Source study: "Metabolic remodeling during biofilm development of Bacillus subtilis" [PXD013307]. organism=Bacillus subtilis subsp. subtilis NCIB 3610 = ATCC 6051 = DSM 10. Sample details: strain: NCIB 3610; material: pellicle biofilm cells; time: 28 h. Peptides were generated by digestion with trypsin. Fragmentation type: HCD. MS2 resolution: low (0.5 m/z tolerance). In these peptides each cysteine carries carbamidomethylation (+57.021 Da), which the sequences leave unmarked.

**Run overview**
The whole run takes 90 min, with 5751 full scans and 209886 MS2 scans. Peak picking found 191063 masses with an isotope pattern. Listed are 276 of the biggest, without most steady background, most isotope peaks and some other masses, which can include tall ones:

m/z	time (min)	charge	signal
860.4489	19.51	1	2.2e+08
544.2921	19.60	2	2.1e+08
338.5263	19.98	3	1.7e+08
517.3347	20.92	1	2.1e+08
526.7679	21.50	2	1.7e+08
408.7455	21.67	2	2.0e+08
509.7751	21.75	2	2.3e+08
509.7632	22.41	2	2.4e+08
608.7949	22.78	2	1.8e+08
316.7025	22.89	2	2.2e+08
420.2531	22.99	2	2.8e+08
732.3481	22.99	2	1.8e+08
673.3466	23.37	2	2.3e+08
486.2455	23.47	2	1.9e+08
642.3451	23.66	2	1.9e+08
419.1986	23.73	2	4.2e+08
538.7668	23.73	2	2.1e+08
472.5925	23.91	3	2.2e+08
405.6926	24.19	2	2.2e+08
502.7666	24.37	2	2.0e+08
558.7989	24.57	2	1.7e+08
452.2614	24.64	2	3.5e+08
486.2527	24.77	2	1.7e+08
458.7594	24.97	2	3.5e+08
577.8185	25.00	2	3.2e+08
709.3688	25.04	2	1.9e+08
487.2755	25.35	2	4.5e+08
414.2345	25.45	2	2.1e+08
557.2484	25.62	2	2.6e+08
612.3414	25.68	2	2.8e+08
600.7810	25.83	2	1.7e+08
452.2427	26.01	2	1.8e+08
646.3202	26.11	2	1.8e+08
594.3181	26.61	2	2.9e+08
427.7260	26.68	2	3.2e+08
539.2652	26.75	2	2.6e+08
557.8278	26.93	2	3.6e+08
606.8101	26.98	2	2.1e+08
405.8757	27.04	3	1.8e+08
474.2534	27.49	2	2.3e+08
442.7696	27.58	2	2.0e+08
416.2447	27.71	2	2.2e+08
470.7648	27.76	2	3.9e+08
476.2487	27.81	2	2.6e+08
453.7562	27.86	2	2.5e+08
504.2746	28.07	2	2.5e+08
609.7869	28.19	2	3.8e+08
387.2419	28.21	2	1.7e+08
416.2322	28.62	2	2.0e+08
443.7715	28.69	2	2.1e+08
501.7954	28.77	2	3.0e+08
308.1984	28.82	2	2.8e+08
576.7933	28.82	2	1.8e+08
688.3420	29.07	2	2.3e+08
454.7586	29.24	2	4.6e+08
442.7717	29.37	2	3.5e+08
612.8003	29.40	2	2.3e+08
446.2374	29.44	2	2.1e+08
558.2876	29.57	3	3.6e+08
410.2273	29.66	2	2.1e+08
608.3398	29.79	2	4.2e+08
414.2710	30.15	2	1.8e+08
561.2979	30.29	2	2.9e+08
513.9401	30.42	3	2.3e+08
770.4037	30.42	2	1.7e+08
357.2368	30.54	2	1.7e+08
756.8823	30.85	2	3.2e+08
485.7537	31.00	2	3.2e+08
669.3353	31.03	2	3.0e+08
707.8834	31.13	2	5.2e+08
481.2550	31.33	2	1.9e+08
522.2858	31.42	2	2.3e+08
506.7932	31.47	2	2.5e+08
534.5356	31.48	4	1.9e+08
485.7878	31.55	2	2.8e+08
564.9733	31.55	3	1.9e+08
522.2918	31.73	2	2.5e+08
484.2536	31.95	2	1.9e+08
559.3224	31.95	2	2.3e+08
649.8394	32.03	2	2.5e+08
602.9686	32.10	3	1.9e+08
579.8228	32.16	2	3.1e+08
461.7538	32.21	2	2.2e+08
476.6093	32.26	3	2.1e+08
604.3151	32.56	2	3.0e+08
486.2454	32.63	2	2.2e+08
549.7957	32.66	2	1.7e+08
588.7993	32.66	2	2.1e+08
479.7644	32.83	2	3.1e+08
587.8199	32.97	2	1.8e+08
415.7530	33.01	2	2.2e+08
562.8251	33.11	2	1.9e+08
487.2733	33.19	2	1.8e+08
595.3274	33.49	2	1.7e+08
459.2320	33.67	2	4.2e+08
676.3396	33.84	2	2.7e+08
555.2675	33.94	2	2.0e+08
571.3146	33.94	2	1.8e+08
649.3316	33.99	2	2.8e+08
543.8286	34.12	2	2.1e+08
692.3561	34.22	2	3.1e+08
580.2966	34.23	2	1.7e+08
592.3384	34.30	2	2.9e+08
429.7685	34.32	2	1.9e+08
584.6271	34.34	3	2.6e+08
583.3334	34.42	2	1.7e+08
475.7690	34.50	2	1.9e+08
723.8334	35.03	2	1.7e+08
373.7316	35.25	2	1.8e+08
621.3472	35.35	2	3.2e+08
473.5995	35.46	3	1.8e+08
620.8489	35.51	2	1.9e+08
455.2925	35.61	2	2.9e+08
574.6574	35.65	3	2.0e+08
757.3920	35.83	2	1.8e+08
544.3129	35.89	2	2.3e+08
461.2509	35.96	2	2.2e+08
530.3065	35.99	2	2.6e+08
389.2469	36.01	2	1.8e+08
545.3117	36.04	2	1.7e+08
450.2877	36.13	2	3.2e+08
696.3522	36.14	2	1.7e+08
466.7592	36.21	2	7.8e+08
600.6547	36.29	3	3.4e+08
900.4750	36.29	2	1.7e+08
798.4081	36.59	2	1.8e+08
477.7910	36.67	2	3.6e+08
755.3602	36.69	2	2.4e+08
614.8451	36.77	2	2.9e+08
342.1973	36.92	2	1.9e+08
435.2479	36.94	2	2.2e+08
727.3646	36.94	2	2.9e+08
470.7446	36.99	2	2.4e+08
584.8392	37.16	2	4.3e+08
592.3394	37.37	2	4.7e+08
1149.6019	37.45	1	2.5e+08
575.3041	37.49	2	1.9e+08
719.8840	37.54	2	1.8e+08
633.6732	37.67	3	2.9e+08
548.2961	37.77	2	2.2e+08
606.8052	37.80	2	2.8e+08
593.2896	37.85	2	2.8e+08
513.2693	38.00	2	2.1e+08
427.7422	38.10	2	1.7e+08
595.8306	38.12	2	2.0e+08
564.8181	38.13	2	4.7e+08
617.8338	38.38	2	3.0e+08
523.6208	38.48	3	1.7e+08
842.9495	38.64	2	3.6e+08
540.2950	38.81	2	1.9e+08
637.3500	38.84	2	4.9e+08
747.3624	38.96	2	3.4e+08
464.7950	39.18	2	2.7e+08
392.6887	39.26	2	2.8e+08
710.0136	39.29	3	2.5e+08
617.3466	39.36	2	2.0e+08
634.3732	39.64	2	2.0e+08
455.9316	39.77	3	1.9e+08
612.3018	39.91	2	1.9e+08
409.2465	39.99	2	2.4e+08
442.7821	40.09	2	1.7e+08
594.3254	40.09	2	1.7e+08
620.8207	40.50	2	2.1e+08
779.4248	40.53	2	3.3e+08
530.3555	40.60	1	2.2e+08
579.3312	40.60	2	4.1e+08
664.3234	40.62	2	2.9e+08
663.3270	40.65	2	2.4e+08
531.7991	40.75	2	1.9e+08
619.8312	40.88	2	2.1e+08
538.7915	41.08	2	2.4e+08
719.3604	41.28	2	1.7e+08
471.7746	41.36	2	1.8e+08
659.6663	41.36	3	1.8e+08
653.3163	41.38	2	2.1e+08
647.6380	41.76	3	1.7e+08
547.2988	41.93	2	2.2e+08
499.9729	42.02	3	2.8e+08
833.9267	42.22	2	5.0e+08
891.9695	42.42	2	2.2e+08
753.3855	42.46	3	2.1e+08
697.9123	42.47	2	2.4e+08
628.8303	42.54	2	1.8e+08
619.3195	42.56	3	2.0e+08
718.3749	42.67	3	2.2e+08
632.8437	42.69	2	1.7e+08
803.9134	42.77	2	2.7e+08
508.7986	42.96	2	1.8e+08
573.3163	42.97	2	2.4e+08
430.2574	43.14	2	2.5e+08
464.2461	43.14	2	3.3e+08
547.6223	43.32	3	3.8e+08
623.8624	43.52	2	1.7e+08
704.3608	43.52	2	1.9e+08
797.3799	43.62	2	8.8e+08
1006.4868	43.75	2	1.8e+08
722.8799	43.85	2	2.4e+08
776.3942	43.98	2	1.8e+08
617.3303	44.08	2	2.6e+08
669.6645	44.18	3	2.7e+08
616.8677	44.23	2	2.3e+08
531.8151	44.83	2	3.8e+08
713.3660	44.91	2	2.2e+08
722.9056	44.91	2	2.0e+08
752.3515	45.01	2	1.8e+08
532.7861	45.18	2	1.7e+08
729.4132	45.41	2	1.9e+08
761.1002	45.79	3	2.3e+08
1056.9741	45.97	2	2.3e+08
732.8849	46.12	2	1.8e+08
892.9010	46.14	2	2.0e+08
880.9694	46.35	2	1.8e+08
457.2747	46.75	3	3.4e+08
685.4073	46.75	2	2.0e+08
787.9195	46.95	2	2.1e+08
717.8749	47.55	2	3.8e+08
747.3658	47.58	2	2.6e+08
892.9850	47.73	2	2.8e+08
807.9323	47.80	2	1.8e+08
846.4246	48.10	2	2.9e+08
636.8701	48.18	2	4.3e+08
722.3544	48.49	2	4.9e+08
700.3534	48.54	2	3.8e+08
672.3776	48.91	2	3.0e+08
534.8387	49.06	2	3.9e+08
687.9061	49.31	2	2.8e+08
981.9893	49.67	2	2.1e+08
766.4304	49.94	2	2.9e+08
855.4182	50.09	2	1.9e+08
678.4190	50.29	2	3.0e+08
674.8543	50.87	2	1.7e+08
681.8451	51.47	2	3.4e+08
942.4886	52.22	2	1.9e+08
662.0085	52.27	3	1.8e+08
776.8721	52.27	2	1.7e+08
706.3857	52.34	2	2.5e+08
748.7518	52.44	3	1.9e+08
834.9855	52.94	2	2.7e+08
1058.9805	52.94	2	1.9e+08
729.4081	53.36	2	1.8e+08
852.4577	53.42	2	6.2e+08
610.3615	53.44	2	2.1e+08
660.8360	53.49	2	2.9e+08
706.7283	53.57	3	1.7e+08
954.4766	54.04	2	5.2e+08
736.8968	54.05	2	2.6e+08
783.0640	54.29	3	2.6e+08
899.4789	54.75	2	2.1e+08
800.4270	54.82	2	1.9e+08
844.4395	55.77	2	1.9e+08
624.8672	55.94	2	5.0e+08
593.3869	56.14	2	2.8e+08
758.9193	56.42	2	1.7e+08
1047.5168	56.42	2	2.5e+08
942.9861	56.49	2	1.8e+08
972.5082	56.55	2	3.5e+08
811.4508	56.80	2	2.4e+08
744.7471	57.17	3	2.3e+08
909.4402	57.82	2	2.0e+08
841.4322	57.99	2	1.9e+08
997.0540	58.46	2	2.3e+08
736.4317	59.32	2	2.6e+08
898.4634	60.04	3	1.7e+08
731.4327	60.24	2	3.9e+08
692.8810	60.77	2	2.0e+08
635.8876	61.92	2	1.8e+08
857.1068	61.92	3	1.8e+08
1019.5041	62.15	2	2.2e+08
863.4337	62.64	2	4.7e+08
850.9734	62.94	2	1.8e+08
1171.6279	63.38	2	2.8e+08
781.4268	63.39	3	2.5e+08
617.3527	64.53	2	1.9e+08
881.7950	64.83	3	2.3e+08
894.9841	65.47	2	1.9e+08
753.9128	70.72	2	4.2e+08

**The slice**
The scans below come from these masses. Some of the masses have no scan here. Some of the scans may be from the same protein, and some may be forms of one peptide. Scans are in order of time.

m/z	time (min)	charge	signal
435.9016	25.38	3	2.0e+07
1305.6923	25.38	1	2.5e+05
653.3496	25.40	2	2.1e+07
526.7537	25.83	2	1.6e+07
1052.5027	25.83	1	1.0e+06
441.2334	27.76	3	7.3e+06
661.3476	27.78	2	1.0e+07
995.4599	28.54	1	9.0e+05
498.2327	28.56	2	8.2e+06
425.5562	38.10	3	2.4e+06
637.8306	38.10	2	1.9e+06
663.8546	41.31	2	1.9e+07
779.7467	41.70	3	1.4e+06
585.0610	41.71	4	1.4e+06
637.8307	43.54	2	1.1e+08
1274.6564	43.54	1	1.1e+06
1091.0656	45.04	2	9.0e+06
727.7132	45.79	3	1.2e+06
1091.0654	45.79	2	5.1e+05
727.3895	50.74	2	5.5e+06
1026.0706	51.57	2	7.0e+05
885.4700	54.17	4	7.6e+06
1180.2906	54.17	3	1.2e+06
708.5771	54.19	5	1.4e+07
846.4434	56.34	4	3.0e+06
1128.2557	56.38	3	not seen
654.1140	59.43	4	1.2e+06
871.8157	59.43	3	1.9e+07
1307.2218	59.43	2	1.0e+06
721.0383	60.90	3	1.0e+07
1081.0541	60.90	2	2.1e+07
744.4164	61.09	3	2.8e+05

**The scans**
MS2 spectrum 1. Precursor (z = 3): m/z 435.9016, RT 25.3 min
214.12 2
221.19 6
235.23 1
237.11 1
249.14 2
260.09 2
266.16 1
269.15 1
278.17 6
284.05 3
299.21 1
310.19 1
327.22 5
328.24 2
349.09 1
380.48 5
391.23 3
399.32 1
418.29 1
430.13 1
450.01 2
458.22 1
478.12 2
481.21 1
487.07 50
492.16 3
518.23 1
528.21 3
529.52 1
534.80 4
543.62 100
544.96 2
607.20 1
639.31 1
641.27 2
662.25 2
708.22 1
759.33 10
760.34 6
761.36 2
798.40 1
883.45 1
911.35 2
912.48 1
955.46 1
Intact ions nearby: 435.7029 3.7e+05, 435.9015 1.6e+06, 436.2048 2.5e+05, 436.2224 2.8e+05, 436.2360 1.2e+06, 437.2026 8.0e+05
Assigned peaks: b(2)+ = 221.19; y(7)++ = 380.48; y(9)++ = 487.07; y(4)+ = 492.16; y(10)++ = 543.62; y(7)+ = 759.33; y(7)+ 13C = 760.34
Top candidate: GYLGRPGLTSER - 0.99
Source protein: Dimodular nonribosomal peptide synthase (dhbF, P45745)

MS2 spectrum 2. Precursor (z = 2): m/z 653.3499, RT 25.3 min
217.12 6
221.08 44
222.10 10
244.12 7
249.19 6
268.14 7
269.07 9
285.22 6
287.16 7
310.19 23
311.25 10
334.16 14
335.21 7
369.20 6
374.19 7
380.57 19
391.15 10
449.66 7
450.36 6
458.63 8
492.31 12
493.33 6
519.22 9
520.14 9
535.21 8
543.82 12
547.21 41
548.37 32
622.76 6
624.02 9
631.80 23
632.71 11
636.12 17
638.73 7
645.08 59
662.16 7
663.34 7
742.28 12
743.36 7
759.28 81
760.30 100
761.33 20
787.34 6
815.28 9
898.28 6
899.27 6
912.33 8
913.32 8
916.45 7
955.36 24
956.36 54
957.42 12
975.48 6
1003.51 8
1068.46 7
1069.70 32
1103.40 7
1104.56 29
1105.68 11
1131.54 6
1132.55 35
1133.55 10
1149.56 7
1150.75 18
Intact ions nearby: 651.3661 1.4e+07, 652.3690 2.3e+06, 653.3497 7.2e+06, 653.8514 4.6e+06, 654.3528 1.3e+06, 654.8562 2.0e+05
Same neutral mass as scan 1, at another charge and at about the same time. Recurring here: that scan's b(2)+, y(4)+, y(7)+ and y(7)++.
Assigned peaks: b(2)+ = 221.08; y(2)-NH3+ = 287.16; b(3)+ = 334.16; y(7)++ = 380.57; y(3)+ or b(4)+ = 391.15; y(4)+ = 492.31; a(5)+ = 519.22; b(5)+ = 547.21; y(7)-NH3+ = 742.28; y(7)-NH3+ 13C = 743.36; y(7)+ = 759.28; b(11)+ = 1131.54
Top candidate: GYLGRPGLTSER - 0.99
Source protein: Dimodular nonribosomal peptide synthase (dhbF, P45745)

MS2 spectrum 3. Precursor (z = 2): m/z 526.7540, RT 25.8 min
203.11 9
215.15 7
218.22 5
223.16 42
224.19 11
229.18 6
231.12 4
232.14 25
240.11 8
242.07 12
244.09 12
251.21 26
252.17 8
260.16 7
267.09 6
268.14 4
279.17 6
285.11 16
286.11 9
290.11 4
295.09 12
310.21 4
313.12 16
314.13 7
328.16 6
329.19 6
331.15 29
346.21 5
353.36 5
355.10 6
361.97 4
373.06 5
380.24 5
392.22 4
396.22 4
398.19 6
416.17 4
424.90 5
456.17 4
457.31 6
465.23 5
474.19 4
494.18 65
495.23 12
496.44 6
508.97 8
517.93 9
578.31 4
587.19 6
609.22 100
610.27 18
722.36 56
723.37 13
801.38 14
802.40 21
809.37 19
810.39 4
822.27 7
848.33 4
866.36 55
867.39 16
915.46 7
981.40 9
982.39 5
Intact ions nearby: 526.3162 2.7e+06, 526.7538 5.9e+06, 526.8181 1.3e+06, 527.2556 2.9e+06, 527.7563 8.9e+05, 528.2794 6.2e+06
Assigned peaks: y(2)-NH3+ = 215.15; y(2)+ = 232.14; b(3)+ = 244.09; b(4)-H2O+ or y(3)-H2O+ = 313.12; y(3)+ or b(4)+ = 331.15; a(5)+ = 416.17; y(4)+ = 494.18; y(4)+ 13C = 495.23; parent-H2O++ = 517.93; y(5)+ = 609.22; y(5)+ 13C = 610.27; y(6)+ = 722.36; y(6)+ 13C = 723.37; y(7)+ = 809.37; y(7)+ 13C = 810.39; y(8)-H2O+ = 848.33; y(8)+ = 866.36; y(8)+ 13C = 867.39; y(9)+ = 981.40; y(9)+ 13C = 982.39
Top candidate: ADGSLDYVGR - 0.99
Source protein: Dimodular nonribosomal peptide synthase (dhbF, P45745)

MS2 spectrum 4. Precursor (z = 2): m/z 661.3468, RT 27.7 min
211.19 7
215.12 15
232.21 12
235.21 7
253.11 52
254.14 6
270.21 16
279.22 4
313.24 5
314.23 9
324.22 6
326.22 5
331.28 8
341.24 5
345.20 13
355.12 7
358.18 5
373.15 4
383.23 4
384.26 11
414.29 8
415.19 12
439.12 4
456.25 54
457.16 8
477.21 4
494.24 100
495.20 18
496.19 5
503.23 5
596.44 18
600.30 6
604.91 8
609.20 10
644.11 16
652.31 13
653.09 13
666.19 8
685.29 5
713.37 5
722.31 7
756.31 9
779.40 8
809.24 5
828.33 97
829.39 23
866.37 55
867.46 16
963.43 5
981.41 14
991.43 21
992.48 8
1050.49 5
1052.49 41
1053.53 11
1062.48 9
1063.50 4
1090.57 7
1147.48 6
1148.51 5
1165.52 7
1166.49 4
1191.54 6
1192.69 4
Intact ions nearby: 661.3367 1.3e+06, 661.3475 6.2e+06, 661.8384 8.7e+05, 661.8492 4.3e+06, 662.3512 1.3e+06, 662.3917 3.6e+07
Relative to scan 3, the neutral mass is about 269.19 Da heavier. Shared peaks include that scan's y(2)+, y(4)+, y(5)+, y(6)+, y(8)+ and y(9)+.
Assigned peaks: y(2)-NH3+ = 215.12; y(2)+ = 232.21; b(2)-NH3+ = 253.11; b(2)+ = 270.21; y(3)-NH3+ = 314.23; b(3)-NH3+ = 324.22; y(3)+ = 331.28; b(3)+ = 341.24; b(4)-NH3+ = 439.12; b(4)+ = 456.25; b(4)+ 13C = 457.16; y(4)-NH3+ = 477.21; y(4)+ = 494.24; b(6)+ = 600.30; y(11)++ = 604.91; y(5)+ = 609.20; parent-H2O++ = 652.31; parent-NH3++ = 653.09; b(7)+ = 713.37; y(6)+ = 722.31; b(8)+ = 828.33; b(8)+ 13C = 829.39; y(8)+ = 866.37; y(8)+ 13C = 867.46; y(9)+ = 981.41; b(9)+ = 991.43; b(9)+ 13C = 992.48; y(10)+ = 1052.49; y(10)+ 13C = 1053.53; a(10)+ = 1062.48; b(10)+ = 1090.57; b(11)+ = 1147.48; b(11)+ 13C = 1148.51; y(11)-NH3+ = 1191.54; y(11)-NH3+ 13C = 1192.69
Top candidate: LRADGSLDYVGR - 0.99
Source protein: Dimodular nonribosomal peptide synthase (dhbF, P45745)

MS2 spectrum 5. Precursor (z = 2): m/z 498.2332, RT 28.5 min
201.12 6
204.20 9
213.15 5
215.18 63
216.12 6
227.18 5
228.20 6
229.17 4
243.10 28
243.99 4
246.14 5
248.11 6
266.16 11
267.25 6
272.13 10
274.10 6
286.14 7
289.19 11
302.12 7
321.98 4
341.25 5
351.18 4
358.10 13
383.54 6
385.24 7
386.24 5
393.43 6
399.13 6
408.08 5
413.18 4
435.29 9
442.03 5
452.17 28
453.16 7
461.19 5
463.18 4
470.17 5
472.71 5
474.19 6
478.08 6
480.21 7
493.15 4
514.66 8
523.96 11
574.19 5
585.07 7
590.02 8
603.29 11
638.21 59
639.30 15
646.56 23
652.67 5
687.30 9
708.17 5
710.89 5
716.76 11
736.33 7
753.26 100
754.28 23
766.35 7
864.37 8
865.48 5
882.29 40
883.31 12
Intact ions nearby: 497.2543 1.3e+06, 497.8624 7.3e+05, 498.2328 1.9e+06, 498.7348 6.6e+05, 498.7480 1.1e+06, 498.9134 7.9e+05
Assigned peaks: a(2)+ = 215.18; b(2)+ = 243.10; y(2)-NH3+ = 272.13; y(2)+ = 289.19; b(3)+ = 358.10; y(3)+ = 452.17; y(3)+ 13C = 453.16; y(4)+ = 638.21; y(4)+ 13C = 639.30; y(5)-NH3+ = 736.33; y(5)+ = 753.26; y(5)+ 13C = 754.28; y(6)-H2O+ = 864.37; y(6)-H2O+ 13C = 865.48; y(6)+ = 882.29; y(6)+ 13C = 883.31
Top candidate: LEDWYNR - 0.98
Source protein: Dimodular nonribosomal peptide synthase (dhbF, P45745)

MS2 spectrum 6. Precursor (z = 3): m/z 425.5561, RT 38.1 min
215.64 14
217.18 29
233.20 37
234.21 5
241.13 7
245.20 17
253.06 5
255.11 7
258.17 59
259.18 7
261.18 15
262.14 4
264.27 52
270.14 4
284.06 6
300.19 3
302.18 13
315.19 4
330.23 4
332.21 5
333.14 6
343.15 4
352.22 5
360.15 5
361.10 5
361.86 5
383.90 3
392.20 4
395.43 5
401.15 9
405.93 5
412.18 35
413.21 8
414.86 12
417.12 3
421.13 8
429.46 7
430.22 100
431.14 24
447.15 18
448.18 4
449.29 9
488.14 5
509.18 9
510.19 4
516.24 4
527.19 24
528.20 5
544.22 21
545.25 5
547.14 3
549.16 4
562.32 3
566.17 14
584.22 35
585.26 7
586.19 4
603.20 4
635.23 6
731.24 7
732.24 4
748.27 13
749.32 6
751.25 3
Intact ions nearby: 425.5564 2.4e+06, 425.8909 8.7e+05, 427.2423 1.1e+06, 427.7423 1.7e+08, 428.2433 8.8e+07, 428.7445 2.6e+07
Assigned peaks: y(4)++ = 215.64; a(2)+ = 233.20; b(2)+ = 261.18; y(5)++ = 264.27; b(3)+ = 332.21; y(3)+ = 333.14; y(4)-H2O+ = 412.18; y(4)-H2O+ 13C = 413.21; y(8)++ = 414.86; y(4)+ = 430.22; y(4)+ 13C = 431.14; b(4)+ = 447.15; b(4)+ 13C = 448.18; y(5)-H2O+ = 509.18; y(5)+ = 527.19; y(5)+ 13C = 528.20; b(5)+ = 544.22; b(5)+ 13C = 545.25; y(6)+ = 584.22; y(6)+ 13C = 585.26; y(7)+ = 731.24; y(7)+ 13C = 732.24; b(7)+ = 748.27; b(7)+ 13C = 749.32
Top candidate: FIADPFGPPGTR - 0.99
Source protein: Dimodular nonribosomal peptide synthase (dhbF, P45745)

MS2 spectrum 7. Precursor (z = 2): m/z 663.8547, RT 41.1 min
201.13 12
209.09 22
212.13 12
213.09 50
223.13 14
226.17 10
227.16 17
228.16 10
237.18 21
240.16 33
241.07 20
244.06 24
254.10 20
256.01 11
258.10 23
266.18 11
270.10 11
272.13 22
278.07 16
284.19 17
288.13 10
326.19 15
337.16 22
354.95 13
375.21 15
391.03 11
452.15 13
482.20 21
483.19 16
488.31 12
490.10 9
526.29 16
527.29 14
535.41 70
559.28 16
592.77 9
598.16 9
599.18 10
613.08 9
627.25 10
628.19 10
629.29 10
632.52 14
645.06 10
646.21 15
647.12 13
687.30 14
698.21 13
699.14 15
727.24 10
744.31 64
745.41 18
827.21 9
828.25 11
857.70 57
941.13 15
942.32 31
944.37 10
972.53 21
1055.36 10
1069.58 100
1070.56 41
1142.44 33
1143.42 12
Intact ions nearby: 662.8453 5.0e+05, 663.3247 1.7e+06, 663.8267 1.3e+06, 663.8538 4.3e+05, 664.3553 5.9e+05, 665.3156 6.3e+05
Assigned peaks: b(2)-H2O+ = 240.16; b(2)+ = 258.10; y(2)+ = 288.13; b(3)-H2O+ = 337.16; y(3)+ = 375.21; b(4)-H2O+ = 452.15; y(4)+ = 488.31; y(10)++ = 535.41; y(5)+ = 559.28; y(6)+ = 687.30; y(7)+ = 744.31; y(7)+ 13C = 745.41; y(8)+ = 857.70; y(9)+ = 972.53; y(10)+ = 1069.58; y(10)+ 13C = 1070.56
Top candidate: EQPDLGQALSLR - 0.99
Source protein: Dimodular nonribosomal peptide synthase (dhbF, P45745)

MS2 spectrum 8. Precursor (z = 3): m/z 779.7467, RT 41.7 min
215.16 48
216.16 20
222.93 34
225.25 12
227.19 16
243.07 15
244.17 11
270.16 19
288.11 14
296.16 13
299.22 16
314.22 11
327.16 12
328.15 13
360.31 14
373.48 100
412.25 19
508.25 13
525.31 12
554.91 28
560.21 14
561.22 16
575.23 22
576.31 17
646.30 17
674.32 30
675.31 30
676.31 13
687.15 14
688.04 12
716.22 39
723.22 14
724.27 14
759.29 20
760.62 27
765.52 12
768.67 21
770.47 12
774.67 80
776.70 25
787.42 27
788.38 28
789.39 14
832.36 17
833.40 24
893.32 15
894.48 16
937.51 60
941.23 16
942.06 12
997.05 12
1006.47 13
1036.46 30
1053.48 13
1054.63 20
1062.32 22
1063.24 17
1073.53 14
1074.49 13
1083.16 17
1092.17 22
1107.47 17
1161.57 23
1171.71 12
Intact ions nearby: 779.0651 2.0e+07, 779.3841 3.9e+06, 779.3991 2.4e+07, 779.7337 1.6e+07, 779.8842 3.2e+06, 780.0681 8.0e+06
Assigned peaks: y(3)++ = 222.93; b(2)+ = 270.16; b(5)++ = 288.11; y(6)++ = 373.48; b(4)+ = 412.25; y(9)++ = 554.91; b(5)+ = 575.23; b(6)+ = 674.32; b(7)+ = 787.42; y(14)++ = 832.36
Top candidate: RLAAYVIPSEETFDTAELRR - 0.90
Source protein: Dimodular nonribosomal peptide synthase (dhbF, P45745)

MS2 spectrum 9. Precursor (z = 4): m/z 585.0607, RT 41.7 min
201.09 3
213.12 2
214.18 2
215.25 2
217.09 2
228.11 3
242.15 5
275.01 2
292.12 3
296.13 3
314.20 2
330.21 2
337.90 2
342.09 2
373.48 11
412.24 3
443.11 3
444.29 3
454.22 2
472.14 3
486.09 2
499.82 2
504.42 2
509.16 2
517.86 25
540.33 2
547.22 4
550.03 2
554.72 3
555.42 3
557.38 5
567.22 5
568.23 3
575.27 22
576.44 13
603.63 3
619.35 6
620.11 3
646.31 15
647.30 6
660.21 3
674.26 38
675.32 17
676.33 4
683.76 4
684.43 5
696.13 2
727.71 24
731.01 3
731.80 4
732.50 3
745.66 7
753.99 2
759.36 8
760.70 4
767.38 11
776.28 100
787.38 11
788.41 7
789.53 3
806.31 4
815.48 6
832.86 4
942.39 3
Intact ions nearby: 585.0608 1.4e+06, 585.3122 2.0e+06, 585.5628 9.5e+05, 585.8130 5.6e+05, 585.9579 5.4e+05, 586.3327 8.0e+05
Same neutral mass as scan 8, in a different charge state and at about the same time. Shared peaks include scan 8's b(4)+, b(5)+, b(6)+, b(7)+ and y(6)++.
Assigned peaks: a(2)+ = 242.15; y(6)++ = 373.48; b(4)+ = 412.24; y(13)+++ = 517.86; b(5)+ = 575.27; y(10)++ = 619.35; a(6)+ = 646.31; b(6)+ = 674.26; b(6)+ 13C = 675.32; y(11)++ = 683.76; y(12)++ or y(19)+++ = 727.71; y(13)++ = 776.28; b(7)+ = 787.38; b(7)+ 13C = 788.41
Top candidate: RLAAYVIPSEETFDTAELRR - 0.99
Source protein: Dimodular nonribosomal peptide synthase (dhbF, P45745)

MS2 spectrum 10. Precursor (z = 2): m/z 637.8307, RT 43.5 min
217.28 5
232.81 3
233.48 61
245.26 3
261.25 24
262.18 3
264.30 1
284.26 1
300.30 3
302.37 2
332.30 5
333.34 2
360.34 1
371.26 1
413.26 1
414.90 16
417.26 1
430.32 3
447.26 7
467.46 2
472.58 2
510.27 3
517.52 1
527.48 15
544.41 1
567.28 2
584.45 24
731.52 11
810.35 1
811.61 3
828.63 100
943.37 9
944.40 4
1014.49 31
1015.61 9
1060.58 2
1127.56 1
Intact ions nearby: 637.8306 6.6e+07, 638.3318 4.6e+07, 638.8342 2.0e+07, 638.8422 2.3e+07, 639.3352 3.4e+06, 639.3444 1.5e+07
Same neutral mass as scan 6, in a different charge state, but 5 min later. Recurring here: that scan's b(3)+, b(4)+, b(5)+, y(4)+, y(5)+, y(6)+, y(7)+ and y(8)++.
Assigned peaks: b(2)+ = 261.25; b(3)+ = 332.30; y(8)++ = 414.90; y(4)+ = 430.32; b(4)+ = 447.26; y(9)++ = 472.58; y(5)-NH3+ = 510.27; y(5)+ = 527.48; b(5)+ = 544.41; y(6)-NH3+ = 567.28; y(6)+ = 584.45; y(7)+ = 731.52; y(8)-NH3+ = 811.61; y(8)+ = 828.63; y(9)+ = 943.37; y(9)+ 13C = 944.40; y(10)+ = 1014.49; y(10)+ 13C = 1015.61
Top candidate: FIADPFGPPGTR - 0.99
Source protein: Dimodular nonribosomal peptide synthase (dhbF, P45745)

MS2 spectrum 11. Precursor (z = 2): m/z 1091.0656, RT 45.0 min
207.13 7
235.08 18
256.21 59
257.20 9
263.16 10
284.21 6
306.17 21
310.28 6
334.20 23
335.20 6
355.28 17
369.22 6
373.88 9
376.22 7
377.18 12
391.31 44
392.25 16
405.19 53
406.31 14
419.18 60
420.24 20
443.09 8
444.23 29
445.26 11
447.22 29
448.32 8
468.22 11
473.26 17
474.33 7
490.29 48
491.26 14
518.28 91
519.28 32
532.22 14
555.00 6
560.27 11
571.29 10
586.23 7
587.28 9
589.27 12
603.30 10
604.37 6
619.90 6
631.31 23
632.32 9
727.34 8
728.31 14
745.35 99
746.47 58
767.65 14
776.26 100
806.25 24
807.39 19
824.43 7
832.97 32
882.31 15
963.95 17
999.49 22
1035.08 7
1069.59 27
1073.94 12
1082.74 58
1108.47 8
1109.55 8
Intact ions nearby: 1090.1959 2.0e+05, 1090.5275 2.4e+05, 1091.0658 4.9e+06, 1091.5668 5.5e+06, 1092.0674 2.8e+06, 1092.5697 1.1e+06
Against scan 9, the neutral mass is about 156.10 Da lighter. The peaks in common include scan 9's y(13)++. Shifted by that mass: that scan's b(4)+ to 256.21 (b(3)+ here), b(5)+ to 419.18 (b(4)+ here), b(6)+ to 518.28 (b(5)+ here), b(7)+ to 631.31 (b(6)+ here).
Assigned peaks: b(3)+ = 256.21; b(4)+ = 419.18; b(4)+ 13C = 420.24; y(3)+ = 444.23; y(3)+ 13C = 445.26; a(5)+ = 490.29; b(5)+ = 518.28; b(5)+ 13C = 519.28; y(9)++ = 555.00; a(6)+ = 603.30; b(6)+ = 631.31; b(6)+ 13C = 632.32; b(7)+ or y(6)-NH3+ = 728.31; y(6)+ = 745.35; y(6)+ 13C = 746.47; y(13)++ = 776.26; y(9)+ = 1108.47
Top candidate: LAAYVIPSEETFDTAELRR - 0.99
Source protein: Dimodular nonribosomal peptide synthase (dhbF, P45745)

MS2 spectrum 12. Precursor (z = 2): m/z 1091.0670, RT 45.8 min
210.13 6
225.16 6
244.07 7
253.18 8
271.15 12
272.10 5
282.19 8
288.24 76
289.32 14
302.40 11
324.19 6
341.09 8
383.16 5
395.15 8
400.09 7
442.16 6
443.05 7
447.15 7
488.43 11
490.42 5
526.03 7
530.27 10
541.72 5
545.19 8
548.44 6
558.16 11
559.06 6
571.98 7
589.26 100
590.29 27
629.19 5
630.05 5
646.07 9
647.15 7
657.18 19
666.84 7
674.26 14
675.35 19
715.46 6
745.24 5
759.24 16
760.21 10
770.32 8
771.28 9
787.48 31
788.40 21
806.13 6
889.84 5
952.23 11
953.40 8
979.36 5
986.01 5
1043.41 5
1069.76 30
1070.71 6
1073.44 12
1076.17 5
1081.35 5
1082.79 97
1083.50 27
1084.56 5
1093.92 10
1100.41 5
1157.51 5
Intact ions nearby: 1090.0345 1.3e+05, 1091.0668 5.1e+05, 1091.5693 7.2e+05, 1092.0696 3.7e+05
Assigned peaks: b(2)-NH3+ = 253.18; y(2)-NH3+ = 271.15; y(2)+ = 288.24; b(3)-NH3+ = 324.19; b(3)+ = 341.09; b(4)-NH3+ = 395.15; y(4)+ = 488.43; b(5)-NH3+ = 558.16; y(5)+ = 589.26; y(5)+ 13C = 590.29; b(6)+ = 674.26; b(7)-NH3+ = 770.32; b(7)+ = 787.48; y(8)+ = 952.23; y(9)+ = 1081.35; b(10)-NH3+ = 1083.50; b(10)-NH3+ 13C = 1084.56; b(10)+ = 1100.41
Top candidate: RLAAYVIPSEETFDTAELR - 0.90
Source protein: Dimodular nonribosomal peptide synthase (dhbF, P45745)

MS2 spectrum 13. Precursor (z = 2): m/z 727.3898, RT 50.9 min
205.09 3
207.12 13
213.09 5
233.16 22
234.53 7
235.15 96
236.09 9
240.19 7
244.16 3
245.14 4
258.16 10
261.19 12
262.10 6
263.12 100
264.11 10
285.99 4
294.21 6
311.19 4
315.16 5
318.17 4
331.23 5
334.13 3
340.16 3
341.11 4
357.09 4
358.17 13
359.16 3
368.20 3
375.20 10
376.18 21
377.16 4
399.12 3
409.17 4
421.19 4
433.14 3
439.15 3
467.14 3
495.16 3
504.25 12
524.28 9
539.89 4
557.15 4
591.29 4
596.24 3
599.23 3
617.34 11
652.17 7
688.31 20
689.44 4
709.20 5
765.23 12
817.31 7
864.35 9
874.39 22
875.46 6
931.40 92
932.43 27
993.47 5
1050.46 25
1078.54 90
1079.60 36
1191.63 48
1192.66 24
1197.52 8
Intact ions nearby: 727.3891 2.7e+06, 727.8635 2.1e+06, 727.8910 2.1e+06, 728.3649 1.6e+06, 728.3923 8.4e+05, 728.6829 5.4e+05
Assigned peaks: a(2)+ = 235.15; y(2)-H2O+ = 244.16; y(2)+ = 262.10; b(2)+ = 263.12; b(3)-H2O+ or y(3)-NH3+ = 358.17; y(3)+ = 375.20; b(3)+ = 376.18; b(3)+ 13C = 377.16; y(7)++ = 409.17; y(4)+ = 504.25; y(10)++ = 539.89; y(5)-H2O+ = 599.23; y(5)+ = 617.34; y(6)+ = 688.31; y(6)+ 13C = 689.44; y(8)+ = 874.39; y(8)+ 13C = 875.46; y(9)+ = 931.40; y(10)+ = 1078.54; y(11)+ = 1191.63
Top candidate: YVIFGGEALELSR - 0.99
Source protein: Dimodular nonribosomal peptide synthase (dhbF, P45745)

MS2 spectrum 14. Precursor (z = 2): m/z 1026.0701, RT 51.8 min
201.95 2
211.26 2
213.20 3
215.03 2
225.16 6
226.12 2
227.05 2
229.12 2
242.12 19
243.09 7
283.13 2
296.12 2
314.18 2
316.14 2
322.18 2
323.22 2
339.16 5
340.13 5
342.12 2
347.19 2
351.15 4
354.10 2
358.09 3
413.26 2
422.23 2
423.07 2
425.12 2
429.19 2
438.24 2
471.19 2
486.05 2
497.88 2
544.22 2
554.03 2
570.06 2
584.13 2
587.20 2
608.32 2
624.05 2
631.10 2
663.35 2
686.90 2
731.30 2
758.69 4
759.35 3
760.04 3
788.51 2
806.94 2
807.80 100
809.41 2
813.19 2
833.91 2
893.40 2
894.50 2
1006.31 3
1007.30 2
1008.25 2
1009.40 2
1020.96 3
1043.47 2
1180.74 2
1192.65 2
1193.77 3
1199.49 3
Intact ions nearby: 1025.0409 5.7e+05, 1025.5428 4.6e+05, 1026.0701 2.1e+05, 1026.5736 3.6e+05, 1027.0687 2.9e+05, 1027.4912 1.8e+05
Assigned peaks: b(2)-NH3+ = 225.16; y(2)-NH3+ = 229.12; b(2)+ = 242.12; b(3)+ = 339.16; y(3)-NH3+ = 342.12; b(8)+ = 788.51; y(17)++ = 807.80; y(9)+ = 893.40; y(12)+ = 1192.65
Top candidate: LQPVPPGVAGELYVSGAGLAR - 0.99
Source protein: Dimodular nonribosomal peptide synthase (dhbF, P45745)

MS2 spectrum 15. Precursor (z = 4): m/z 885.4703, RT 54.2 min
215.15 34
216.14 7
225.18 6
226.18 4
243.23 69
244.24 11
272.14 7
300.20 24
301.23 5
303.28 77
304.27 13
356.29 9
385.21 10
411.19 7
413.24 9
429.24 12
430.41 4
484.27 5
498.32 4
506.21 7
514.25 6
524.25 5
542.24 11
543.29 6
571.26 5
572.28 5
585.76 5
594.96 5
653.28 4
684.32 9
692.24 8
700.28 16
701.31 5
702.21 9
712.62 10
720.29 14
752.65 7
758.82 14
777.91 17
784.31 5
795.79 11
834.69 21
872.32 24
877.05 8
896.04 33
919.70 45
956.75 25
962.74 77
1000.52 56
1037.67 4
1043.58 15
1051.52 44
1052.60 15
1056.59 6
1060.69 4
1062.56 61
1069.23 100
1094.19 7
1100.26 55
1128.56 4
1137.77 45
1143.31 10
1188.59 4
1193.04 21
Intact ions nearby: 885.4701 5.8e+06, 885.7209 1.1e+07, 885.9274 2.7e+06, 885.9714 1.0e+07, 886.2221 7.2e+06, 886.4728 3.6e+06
Assigned peaks: a(2)+ = 215.15; b(2)-H2O+ = 225.18; b(2)+ = 243.23; y(2)+ = 303.28; b(3)+ = 356.29; a(4)+ = 385.21; b(4)+ = 413.24; a(5)+ = 514.25; b(5)-H2O+ = 524.25; b(5)+ = 542.24; y(6)+ = 700.28; y(6)+ 13C = 701.31; y(20)+++ = 758.82; b(7)+ = 784.31
Top candidate: IELGEIEAALVQHPQLEDAAVIVREDQPGDKR - 0.90
Source protein: Dimodular nonribosomal peptide synthase (dhbF, P45745)

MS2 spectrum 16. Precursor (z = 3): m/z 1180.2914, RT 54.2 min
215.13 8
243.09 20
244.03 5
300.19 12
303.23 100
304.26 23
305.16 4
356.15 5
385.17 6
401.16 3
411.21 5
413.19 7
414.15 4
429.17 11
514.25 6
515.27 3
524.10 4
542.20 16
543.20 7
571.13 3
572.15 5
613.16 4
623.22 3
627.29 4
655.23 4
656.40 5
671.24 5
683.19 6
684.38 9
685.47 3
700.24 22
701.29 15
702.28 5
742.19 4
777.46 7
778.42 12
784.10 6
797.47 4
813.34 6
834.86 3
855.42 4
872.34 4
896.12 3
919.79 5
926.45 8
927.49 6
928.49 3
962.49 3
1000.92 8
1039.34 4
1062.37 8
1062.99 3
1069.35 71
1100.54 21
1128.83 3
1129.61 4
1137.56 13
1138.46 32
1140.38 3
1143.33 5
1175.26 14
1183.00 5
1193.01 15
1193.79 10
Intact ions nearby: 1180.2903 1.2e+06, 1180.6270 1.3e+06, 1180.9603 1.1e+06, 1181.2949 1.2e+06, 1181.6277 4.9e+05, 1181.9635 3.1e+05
Same neutral mass as scan 15, in a different charge state and at about the same time. Shared peaks include that scan's b(2)+, b(3)+, b(4)+, b(5)+, y(2)+ and y(6)+.
Assigned peaks: a(2)+ = 215.13; b(2)+ = 243.09; y(2)+ = 303.23; b(3)+ = 356.15; a(4)+ = 385.17; y(3)-NH3+ = 401.16; b(4)+ = 413.19; a(5)+ = 514.25; b(5)+ = 542.20; b(5)+ 13C = 543.20; a(6)+ = 627.29; b(6)+ = 655.23; y(6)+ = 700.24; y(14)++ = 777.46; y(15)++ = 834.86; b(8)+ = 855.42; b(9)+ = 926.45; b(9)+ 13C = 927.49; y(9)+ = 1100.54; y(20)++ = 1137.56; b(11)+ = 1138.46
Top candidate: IELGEIEAALVQHPQLEDAAVIVREDQPGDKR - 0.99
Source protein: Dimodular nonribosomal peptide synthase (dhbF, P45745)

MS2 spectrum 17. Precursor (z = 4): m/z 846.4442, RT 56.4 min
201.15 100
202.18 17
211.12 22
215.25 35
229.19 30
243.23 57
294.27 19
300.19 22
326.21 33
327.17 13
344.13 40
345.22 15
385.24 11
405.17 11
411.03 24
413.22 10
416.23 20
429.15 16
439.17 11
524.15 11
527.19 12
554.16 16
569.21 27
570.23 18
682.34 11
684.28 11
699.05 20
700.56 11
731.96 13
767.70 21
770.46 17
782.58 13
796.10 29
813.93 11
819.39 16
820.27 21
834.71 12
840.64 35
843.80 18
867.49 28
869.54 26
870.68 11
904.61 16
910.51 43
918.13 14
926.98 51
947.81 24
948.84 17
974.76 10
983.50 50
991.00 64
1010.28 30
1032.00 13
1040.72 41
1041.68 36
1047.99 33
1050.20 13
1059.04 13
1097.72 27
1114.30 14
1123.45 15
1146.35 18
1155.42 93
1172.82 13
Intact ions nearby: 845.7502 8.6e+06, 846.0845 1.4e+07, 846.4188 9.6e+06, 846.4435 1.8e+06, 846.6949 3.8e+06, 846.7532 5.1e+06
Against scan 16, the neutral mass is about 156.10 Da lighter. The peaks in common include that scan's b(2)+ and b(4)+. Shifted by that mass, divided by the ion's charge: that scan's y(20)++ to 1059.04 (y(19)++ here).
Assigned peaks: a(2)+ = 215.25; b(2)+ = 243.23; b(4)+ = 413.22; y(4)+ = 416.23; y(5)-NH3+ = 527.19; y(25)+++ = 910.51; b(17)-H2O++ = 926.98; y(18)++ or y(27)+++ = 991.00; y(28)+++ = 1010.28; y(29)+++ = 1047.99; y(19)++ = 1059.04; b(21)++ or y(20)-H2O++ = 1114.30; y(20)++ = 1123.45; y(21)++ = 1172.82
Top candidate: IELGEIEAALVQHPQLEDAAVIVREDQPGDK - 0.99
Source protein: Dimodular nonribosomal peptide synthase (dhbF, P45745)

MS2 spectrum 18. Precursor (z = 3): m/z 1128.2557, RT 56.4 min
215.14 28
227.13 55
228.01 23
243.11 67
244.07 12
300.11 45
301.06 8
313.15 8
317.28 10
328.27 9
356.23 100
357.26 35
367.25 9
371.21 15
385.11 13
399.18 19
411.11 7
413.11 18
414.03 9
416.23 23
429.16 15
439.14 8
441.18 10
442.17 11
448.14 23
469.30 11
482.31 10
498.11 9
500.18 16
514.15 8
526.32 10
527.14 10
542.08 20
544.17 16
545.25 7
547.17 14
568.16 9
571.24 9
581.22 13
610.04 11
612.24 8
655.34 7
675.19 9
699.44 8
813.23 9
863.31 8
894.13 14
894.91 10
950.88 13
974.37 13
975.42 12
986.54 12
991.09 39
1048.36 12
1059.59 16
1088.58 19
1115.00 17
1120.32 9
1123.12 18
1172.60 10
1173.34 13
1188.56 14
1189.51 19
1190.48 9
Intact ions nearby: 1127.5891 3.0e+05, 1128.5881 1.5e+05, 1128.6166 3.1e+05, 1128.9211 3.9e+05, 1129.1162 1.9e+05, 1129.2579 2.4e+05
The same neutral mass as scan 17, in a different charge state and at about the same time. Shared peaks include that scan's b(2)+, b(4)+, y(4)+, y(20)++ and y(21)++.
Assigned peaks: a(2)+ = 215.14; b(2)+ = 243.11; a(3)+ or b(6)++ = 328.27; b(3)+ = 356.23; b(3)+ 13C = 357.26; y(4)-NH3+ = 399.18; b(4)+ = 413.11; y(4)+ = 416.23; y(5)+ = 544.17; y(5)+ 13C = 545.25; b(6)+ = 655.34; y(13)++ = 699.44; y(20)++ = 1123.12; y(21)++ = 1172.60
Top candidate: IELGEIEAALVQHPQLEDAAVIVREDQPGDK - 0.90
Source protein: Dimodular nonribosomal peptide synthase (dhbF, P45745)

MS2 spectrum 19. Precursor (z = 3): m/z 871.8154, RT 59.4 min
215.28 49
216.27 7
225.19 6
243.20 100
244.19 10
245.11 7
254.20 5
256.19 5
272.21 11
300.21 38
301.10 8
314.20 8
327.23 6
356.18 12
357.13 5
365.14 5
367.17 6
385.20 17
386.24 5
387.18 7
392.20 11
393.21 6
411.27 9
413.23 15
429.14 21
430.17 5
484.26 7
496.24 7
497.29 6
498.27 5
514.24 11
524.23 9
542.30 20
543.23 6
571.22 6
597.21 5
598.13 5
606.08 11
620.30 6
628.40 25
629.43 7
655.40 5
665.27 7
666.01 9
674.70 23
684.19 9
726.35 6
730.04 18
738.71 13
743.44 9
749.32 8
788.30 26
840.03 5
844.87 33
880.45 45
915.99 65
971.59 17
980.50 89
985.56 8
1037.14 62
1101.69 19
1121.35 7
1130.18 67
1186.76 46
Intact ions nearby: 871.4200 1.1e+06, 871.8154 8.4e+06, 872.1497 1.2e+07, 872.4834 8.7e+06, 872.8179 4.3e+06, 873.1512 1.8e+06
Against scan 18, the neutral mass is about 769.32 Da lighter. The peaks in common include that scan's b(2)+, b(3)+, b(4)+ and b(6)+. Moved by the same mass, divided by the ion's charge: that scan's y(20)++ to 738.71 (y(13)++ here), y(21)++ to 788.30 (y(14)++ here).
Assigned peaks: a(2)+ = 215.28; b(2)-H2O+ = 225.19; b(2)+ = 243.20; y(2)-H2O+ = 256.19; b(3)+ = 356.18; a(4)+ = 385.20; y(3)+ = 387.18; b(4)+ = 413.23; a(5)+ = 514.24; b(5)-H2O+ = 524.23; b(5)+ = 542.30; b(5)+ 13C = 543.23; y(11)++ = 606.08; y(6)+ = 628.40; y(6)+ 13C = 629.43; b(6)+ = 655.40; y(12)++ = 674.70; y(7)-NH3+ = 726.35; y(13)++ = 738.71; y(7)+ = 743.44; y(14)++ = 788.30; y(15)++ = 844.87; y(16)++ = 880.45; y(17)++ = 915.99; y(18)++ = 980.50; y(9)+ = 985.56
Top candidate: IELGEIEAALVQHPQLEDAAVIVR - 0.99
Source protein: Dimodular nonribosomal peptide synthase (dhbF, P45745)

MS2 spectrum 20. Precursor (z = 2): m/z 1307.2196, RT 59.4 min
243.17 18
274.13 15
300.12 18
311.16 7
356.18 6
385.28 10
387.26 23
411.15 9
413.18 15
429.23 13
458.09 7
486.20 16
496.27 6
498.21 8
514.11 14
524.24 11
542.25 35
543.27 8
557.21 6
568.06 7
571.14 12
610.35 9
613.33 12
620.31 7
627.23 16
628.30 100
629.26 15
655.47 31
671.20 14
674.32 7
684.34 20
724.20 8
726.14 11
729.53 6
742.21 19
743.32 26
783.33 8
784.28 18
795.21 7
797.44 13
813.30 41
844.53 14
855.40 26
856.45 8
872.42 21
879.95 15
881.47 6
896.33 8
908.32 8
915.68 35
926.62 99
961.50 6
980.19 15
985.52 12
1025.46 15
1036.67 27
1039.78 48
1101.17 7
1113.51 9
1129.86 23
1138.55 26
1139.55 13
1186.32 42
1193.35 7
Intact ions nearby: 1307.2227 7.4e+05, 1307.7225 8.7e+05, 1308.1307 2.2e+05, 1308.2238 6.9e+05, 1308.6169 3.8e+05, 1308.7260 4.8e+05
The same neutral mass as scan 19, at another charge and at about the same time. Recurring here: scan 19's y(3)+, y(6)+, y(7)+, y(9)+, y(12)++, y(15)++, y(17)++ and y(18)++.
Assigned peaks: b(2)+ = 243.17; y(2)+ = 274.13; b(3)+ = 356.18; a(4)+ = 385.28; y(3)+ = 387.26; b(4)+ = 413.18; y(4)+ = 486.20; a(5)+ = 514.11; b(5)-H2O+ = 524.24; b(5)+ = 542.25; b(5)+ 13C = 543.27; y(5)+ = 557.21; y(6)-H2O+ = 610.35; a(6)+ = 627.23; y(6)+ = 628.30; y(6)+ 13C = 629.26; b(6)+ = 655.47; y(12)++ = 674.32; y(13)-H2O++ = 729.53; y(7)+ = 743.32; b(7)+ = 784.28; y(15)++ = 844.53; b(8)+ = 855.40; b(8)+ 13C = 856.45; y(8)+ = 872.42; y(16)++ = 879.95; b(9)-H2O+ = 908.32; y(17)++ = 915.68; b(9)+ = 926.62; y(18)++ = 980.19; y(9)+ = 985.52; y(19)++ = 1036.67; b(10)+ = 1039.78; y(20)++ = 1101.17; y(10)+ = 1113.51; y(21)++ = 1129.86; b(11)+ = 1138.55; b(11)+ 13C = 1139.55; y(22)++ = 1186.32
Top candidate: IELGEIEAALVQHPQLEDAAVIVR - 0.99
Source protein: Dimodular nonribosomal peptide synthase (dhbF, P45745)

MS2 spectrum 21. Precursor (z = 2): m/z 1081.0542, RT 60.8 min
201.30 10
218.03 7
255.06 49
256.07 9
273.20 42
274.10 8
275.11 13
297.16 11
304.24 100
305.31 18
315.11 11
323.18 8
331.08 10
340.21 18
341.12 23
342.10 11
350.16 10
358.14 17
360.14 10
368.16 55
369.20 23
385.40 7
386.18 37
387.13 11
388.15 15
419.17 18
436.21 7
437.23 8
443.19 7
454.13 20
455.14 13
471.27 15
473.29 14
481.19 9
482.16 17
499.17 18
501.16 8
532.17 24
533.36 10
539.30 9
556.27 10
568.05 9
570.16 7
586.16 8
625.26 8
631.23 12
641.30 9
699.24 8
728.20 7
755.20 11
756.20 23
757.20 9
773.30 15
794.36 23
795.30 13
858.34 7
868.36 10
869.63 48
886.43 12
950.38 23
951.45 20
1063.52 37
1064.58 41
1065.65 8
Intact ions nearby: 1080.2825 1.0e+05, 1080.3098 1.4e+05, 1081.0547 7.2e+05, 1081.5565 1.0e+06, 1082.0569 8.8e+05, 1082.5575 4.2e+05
Assigned peaks: b(3)-H2O+ = 255.06; b(3)+ = 273.20; y(2)+ = 304.24; a(4)+ = 358.14; b(4)-H2O+ = 368.16; b(4)+ = 386.18; b(4)+ 13C = 387.13; y(3)+ = 419.17; a(5)+ = 471.27; b(5)-H2O+ = 481.19; b(5)-NH3+ = 482.16; b(5)+ = 499.17; y(4)+ = 532.17; y(4)+ 13C = 533.36; b(6)-NH3+ = 539.30; b(6)+ = 556.27; y(5)+ = 631.23; b(7)-NH3+ = 699.24; b(8)-NH3+ = 756.20; b(8)-NH3+ 13C = 757.20; b(8)+ = 773.30; y(6)+ = 794.36; y(6)+ 13C = 795.30; a(9)+ = 858.34; b(9)-H2O+ = 868.36; b(9)+ = 886.43; y(8)+ = 950.38; y(9)+ = 1063.52
Top candidate: ANSLIGCGIPDLGVYVLDER - 0.99
Source protein: Dimodular nonribosomal peptide synthase (dhbF, P45745)

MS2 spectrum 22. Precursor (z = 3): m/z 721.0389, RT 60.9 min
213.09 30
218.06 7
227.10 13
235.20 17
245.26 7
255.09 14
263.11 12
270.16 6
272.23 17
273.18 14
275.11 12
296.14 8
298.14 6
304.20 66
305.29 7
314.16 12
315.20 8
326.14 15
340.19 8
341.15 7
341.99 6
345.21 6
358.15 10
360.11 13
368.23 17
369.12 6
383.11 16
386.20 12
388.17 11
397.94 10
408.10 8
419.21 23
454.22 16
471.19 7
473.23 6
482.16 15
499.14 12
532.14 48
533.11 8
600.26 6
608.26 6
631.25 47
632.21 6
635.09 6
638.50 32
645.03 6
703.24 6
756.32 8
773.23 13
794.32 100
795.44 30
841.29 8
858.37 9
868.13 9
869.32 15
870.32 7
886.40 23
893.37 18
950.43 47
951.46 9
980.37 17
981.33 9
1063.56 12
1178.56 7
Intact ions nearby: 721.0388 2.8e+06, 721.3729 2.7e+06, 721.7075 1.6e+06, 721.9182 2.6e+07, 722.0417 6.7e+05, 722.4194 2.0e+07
Same neutral mass as scan 21, in a different charge state and at about the same time. Recurring here: scan 21's b(9)+, y(2)+, y(3)+, y(4)+, y(5)+, y(6)+, y(8)+ and y(9)+.
Assigned peaks: b(3)-H2O+ = 255.09; y(2)+ = 304.20; a(4)+ = 358.15; b(4)+ = 386.20; y(3)+ = 419.21; a(5)+ = 471.19; b(5)-NH3+ = 482.16; b(5)+ = 499.14; y(4)+ = 532.14; y(4)+ 13C = 533.11; y(5)+ = 631.25; y(5)+ 13C = 632.21; y(11)++ = 638.50; b(8)+ = 773.23; y(6)+ = 794.32; y(6)+ 13C = 795.44; a(9)+ = 858.37; b(9)-NH3+ = 869.32; b(9)-NH3+ 13C = 870.32; b(9)+ = 886.40; y(7)+ = 893.37; y(8)+ = 950.43; y(8)+ 13C = 951.46; y(9)+ = 1063.56; y(10)+ = 1178.56
Top candidate: ANSLIGCGIPDLGVYVLDER - 0.99
Source protein: Dimodular nonribosomal peptide synthase (dhbF, P45745)

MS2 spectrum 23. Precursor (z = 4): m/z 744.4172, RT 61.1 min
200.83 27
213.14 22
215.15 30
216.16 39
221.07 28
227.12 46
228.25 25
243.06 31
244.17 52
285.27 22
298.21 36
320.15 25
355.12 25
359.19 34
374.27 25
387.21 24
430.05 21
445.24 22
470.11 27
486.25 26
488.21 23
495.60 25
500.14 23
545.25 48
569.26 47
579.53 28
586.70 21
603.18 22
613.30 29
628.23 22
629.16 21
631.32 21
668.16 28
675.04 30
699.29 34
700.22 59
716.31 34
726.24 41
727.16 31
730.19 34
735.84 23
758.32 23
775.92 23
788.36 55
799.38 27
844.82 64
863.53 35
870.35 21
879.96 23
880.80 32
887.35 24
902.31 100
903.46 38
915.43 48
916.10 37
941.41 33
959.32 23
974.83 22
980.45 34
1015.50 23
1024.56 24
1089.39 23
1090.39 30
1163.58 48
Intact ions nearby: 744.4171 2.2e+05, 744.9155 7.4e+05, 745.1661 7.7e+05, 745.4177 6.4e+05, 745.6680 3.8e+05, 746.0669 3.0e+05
Assigned peaks: y(3)+ = 387.21; y(4)+ = 486.25; b(5)+ = 603.18; y(6)+ = 628.23; b(13)++ = 700.22; b(6)+ = 716.31; y(14)++ = 788.36; y(15)++ = 844.82; y(16)++ = 879.96; b(8)+ = 902.31; b(8)+ 13C = 903.46; y(17)++ = 915.43; y(18)++ = 980.45; b(9)+ = 1015.50
Top candidate: GFRIELGEIEAALVQHPQLEDAAVIVR isolated at M+1 - 0.70; alternatively GFRIELGEIEAALVQHPQ[Deamidated]LEDAAVIVR - 0.05
A deamidated peptide is hard to tell from a heavier isotope of the unmodified one.
Source protein: Dimodular nonribosomal peptide synthase (dhbF, P45745), if the peptide is right

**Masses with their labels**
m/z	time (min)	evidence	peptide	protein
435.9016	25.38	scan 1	GYLGRPGLTSER	dhbF
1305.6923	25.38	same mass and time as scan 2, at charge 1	GYLGRPGLTSER	dhbF
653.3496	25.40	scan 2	GYLGRPGLTSER	dhbF
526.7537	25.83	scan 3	ADGSLDYVGR	dhbF
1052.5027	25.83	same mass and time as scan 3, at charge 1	ADGSLDYVGR	dhbF
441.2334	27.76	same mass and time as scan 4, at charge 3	LRADGSLDYVGR	dhbF
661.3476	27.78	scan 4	LRADGSLDYVGR	dhbF
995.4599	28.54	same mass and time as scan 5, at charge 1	LEDWYNR	dhbF
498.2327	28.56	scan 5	LEDWYNR	dhbF
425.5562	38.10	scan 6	FIADPFGPPGTR	dhbF
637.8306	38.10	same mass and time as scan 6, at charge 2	FIADPFGPPGTR	dhbF
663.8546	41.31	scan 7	EQPDLGQALSLR	dhbF
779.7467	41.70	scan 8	RLAAYVIPSEETFDTAELRR	dhbF
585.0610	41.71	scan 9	RLAAYVIPSEETFDTAELRR	dhbF
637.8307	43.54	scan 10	FIADPFGPPGTR	dhbF
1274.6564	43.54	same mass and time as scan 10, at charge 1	FIADPFGPPGTR	dhbF
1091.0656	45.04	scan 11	LAAYVIPSEETFDTAELRR	dhbF
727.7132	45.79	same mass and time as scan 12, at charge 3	RLAAYVIPSEETFDTAELR	dhbF
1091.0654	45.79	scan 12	RLAAYVIPSEETFDTAELR	dhbF
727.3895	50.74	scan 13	YVIFGGEALELSR	dhbF
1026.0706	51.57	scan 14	LQPVPPGVAGELYVSGAGLAR	dhbF
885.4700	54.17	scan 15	IELGEIEAALVQHPQLEDAAVIVREDQPGDKR	dhbF
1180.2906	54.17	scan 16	IELGEIEAALVQHPQLEDAAVIVREDQPGDKR	dhbF
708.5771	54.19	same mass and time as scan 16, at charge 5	IELGEIEAALVQHPQLEDAAVIVREDQPGDKR	dhbF
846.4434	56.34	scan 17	IELGEIEAALVQHPQLEDAAVIVREDQPGDK	dhbF
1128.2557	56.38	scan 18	IELGEIEAALVQHPQLEDAAVIVREDQPGDK	dhbF
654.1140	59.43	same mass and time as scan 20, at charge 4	IELGEIEAALVQHPQLEDAAVIVR	dhbF
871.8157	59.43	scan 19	IELGEIEAALVQHPQLEDAAVIVR	dhbF
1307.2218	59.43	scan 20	IELGEIEAALVQHPQLEDAAVIVR	dhbF
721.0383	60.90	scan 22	ANSLIGCGIPDLGVYVLDER	dhbF
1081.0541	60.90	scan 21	ANSLIGCGIPDLGVYVLDER	dhbF
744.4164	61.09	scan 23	GFRIELGEIEAALVQHPQLEDAAVIVR isolated at M+1 (uncertain)	dhbF, if the peptide is right

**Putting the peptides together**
- Scans 1, 2, 3, 4, 5, 6, 7, 8, 9, 10, 11, 12, 13, 14, 15, 16, 17, 18, 19, 20, 21 and 22: 15 peptides of Dimodular nonribosomal peptide synthase (dhbF, P45745). These scans cover residues 1776-1807, 1842-1906, 1916-1927 and 1939-1989 of its 2378 residues. Scan 23 may belong here too.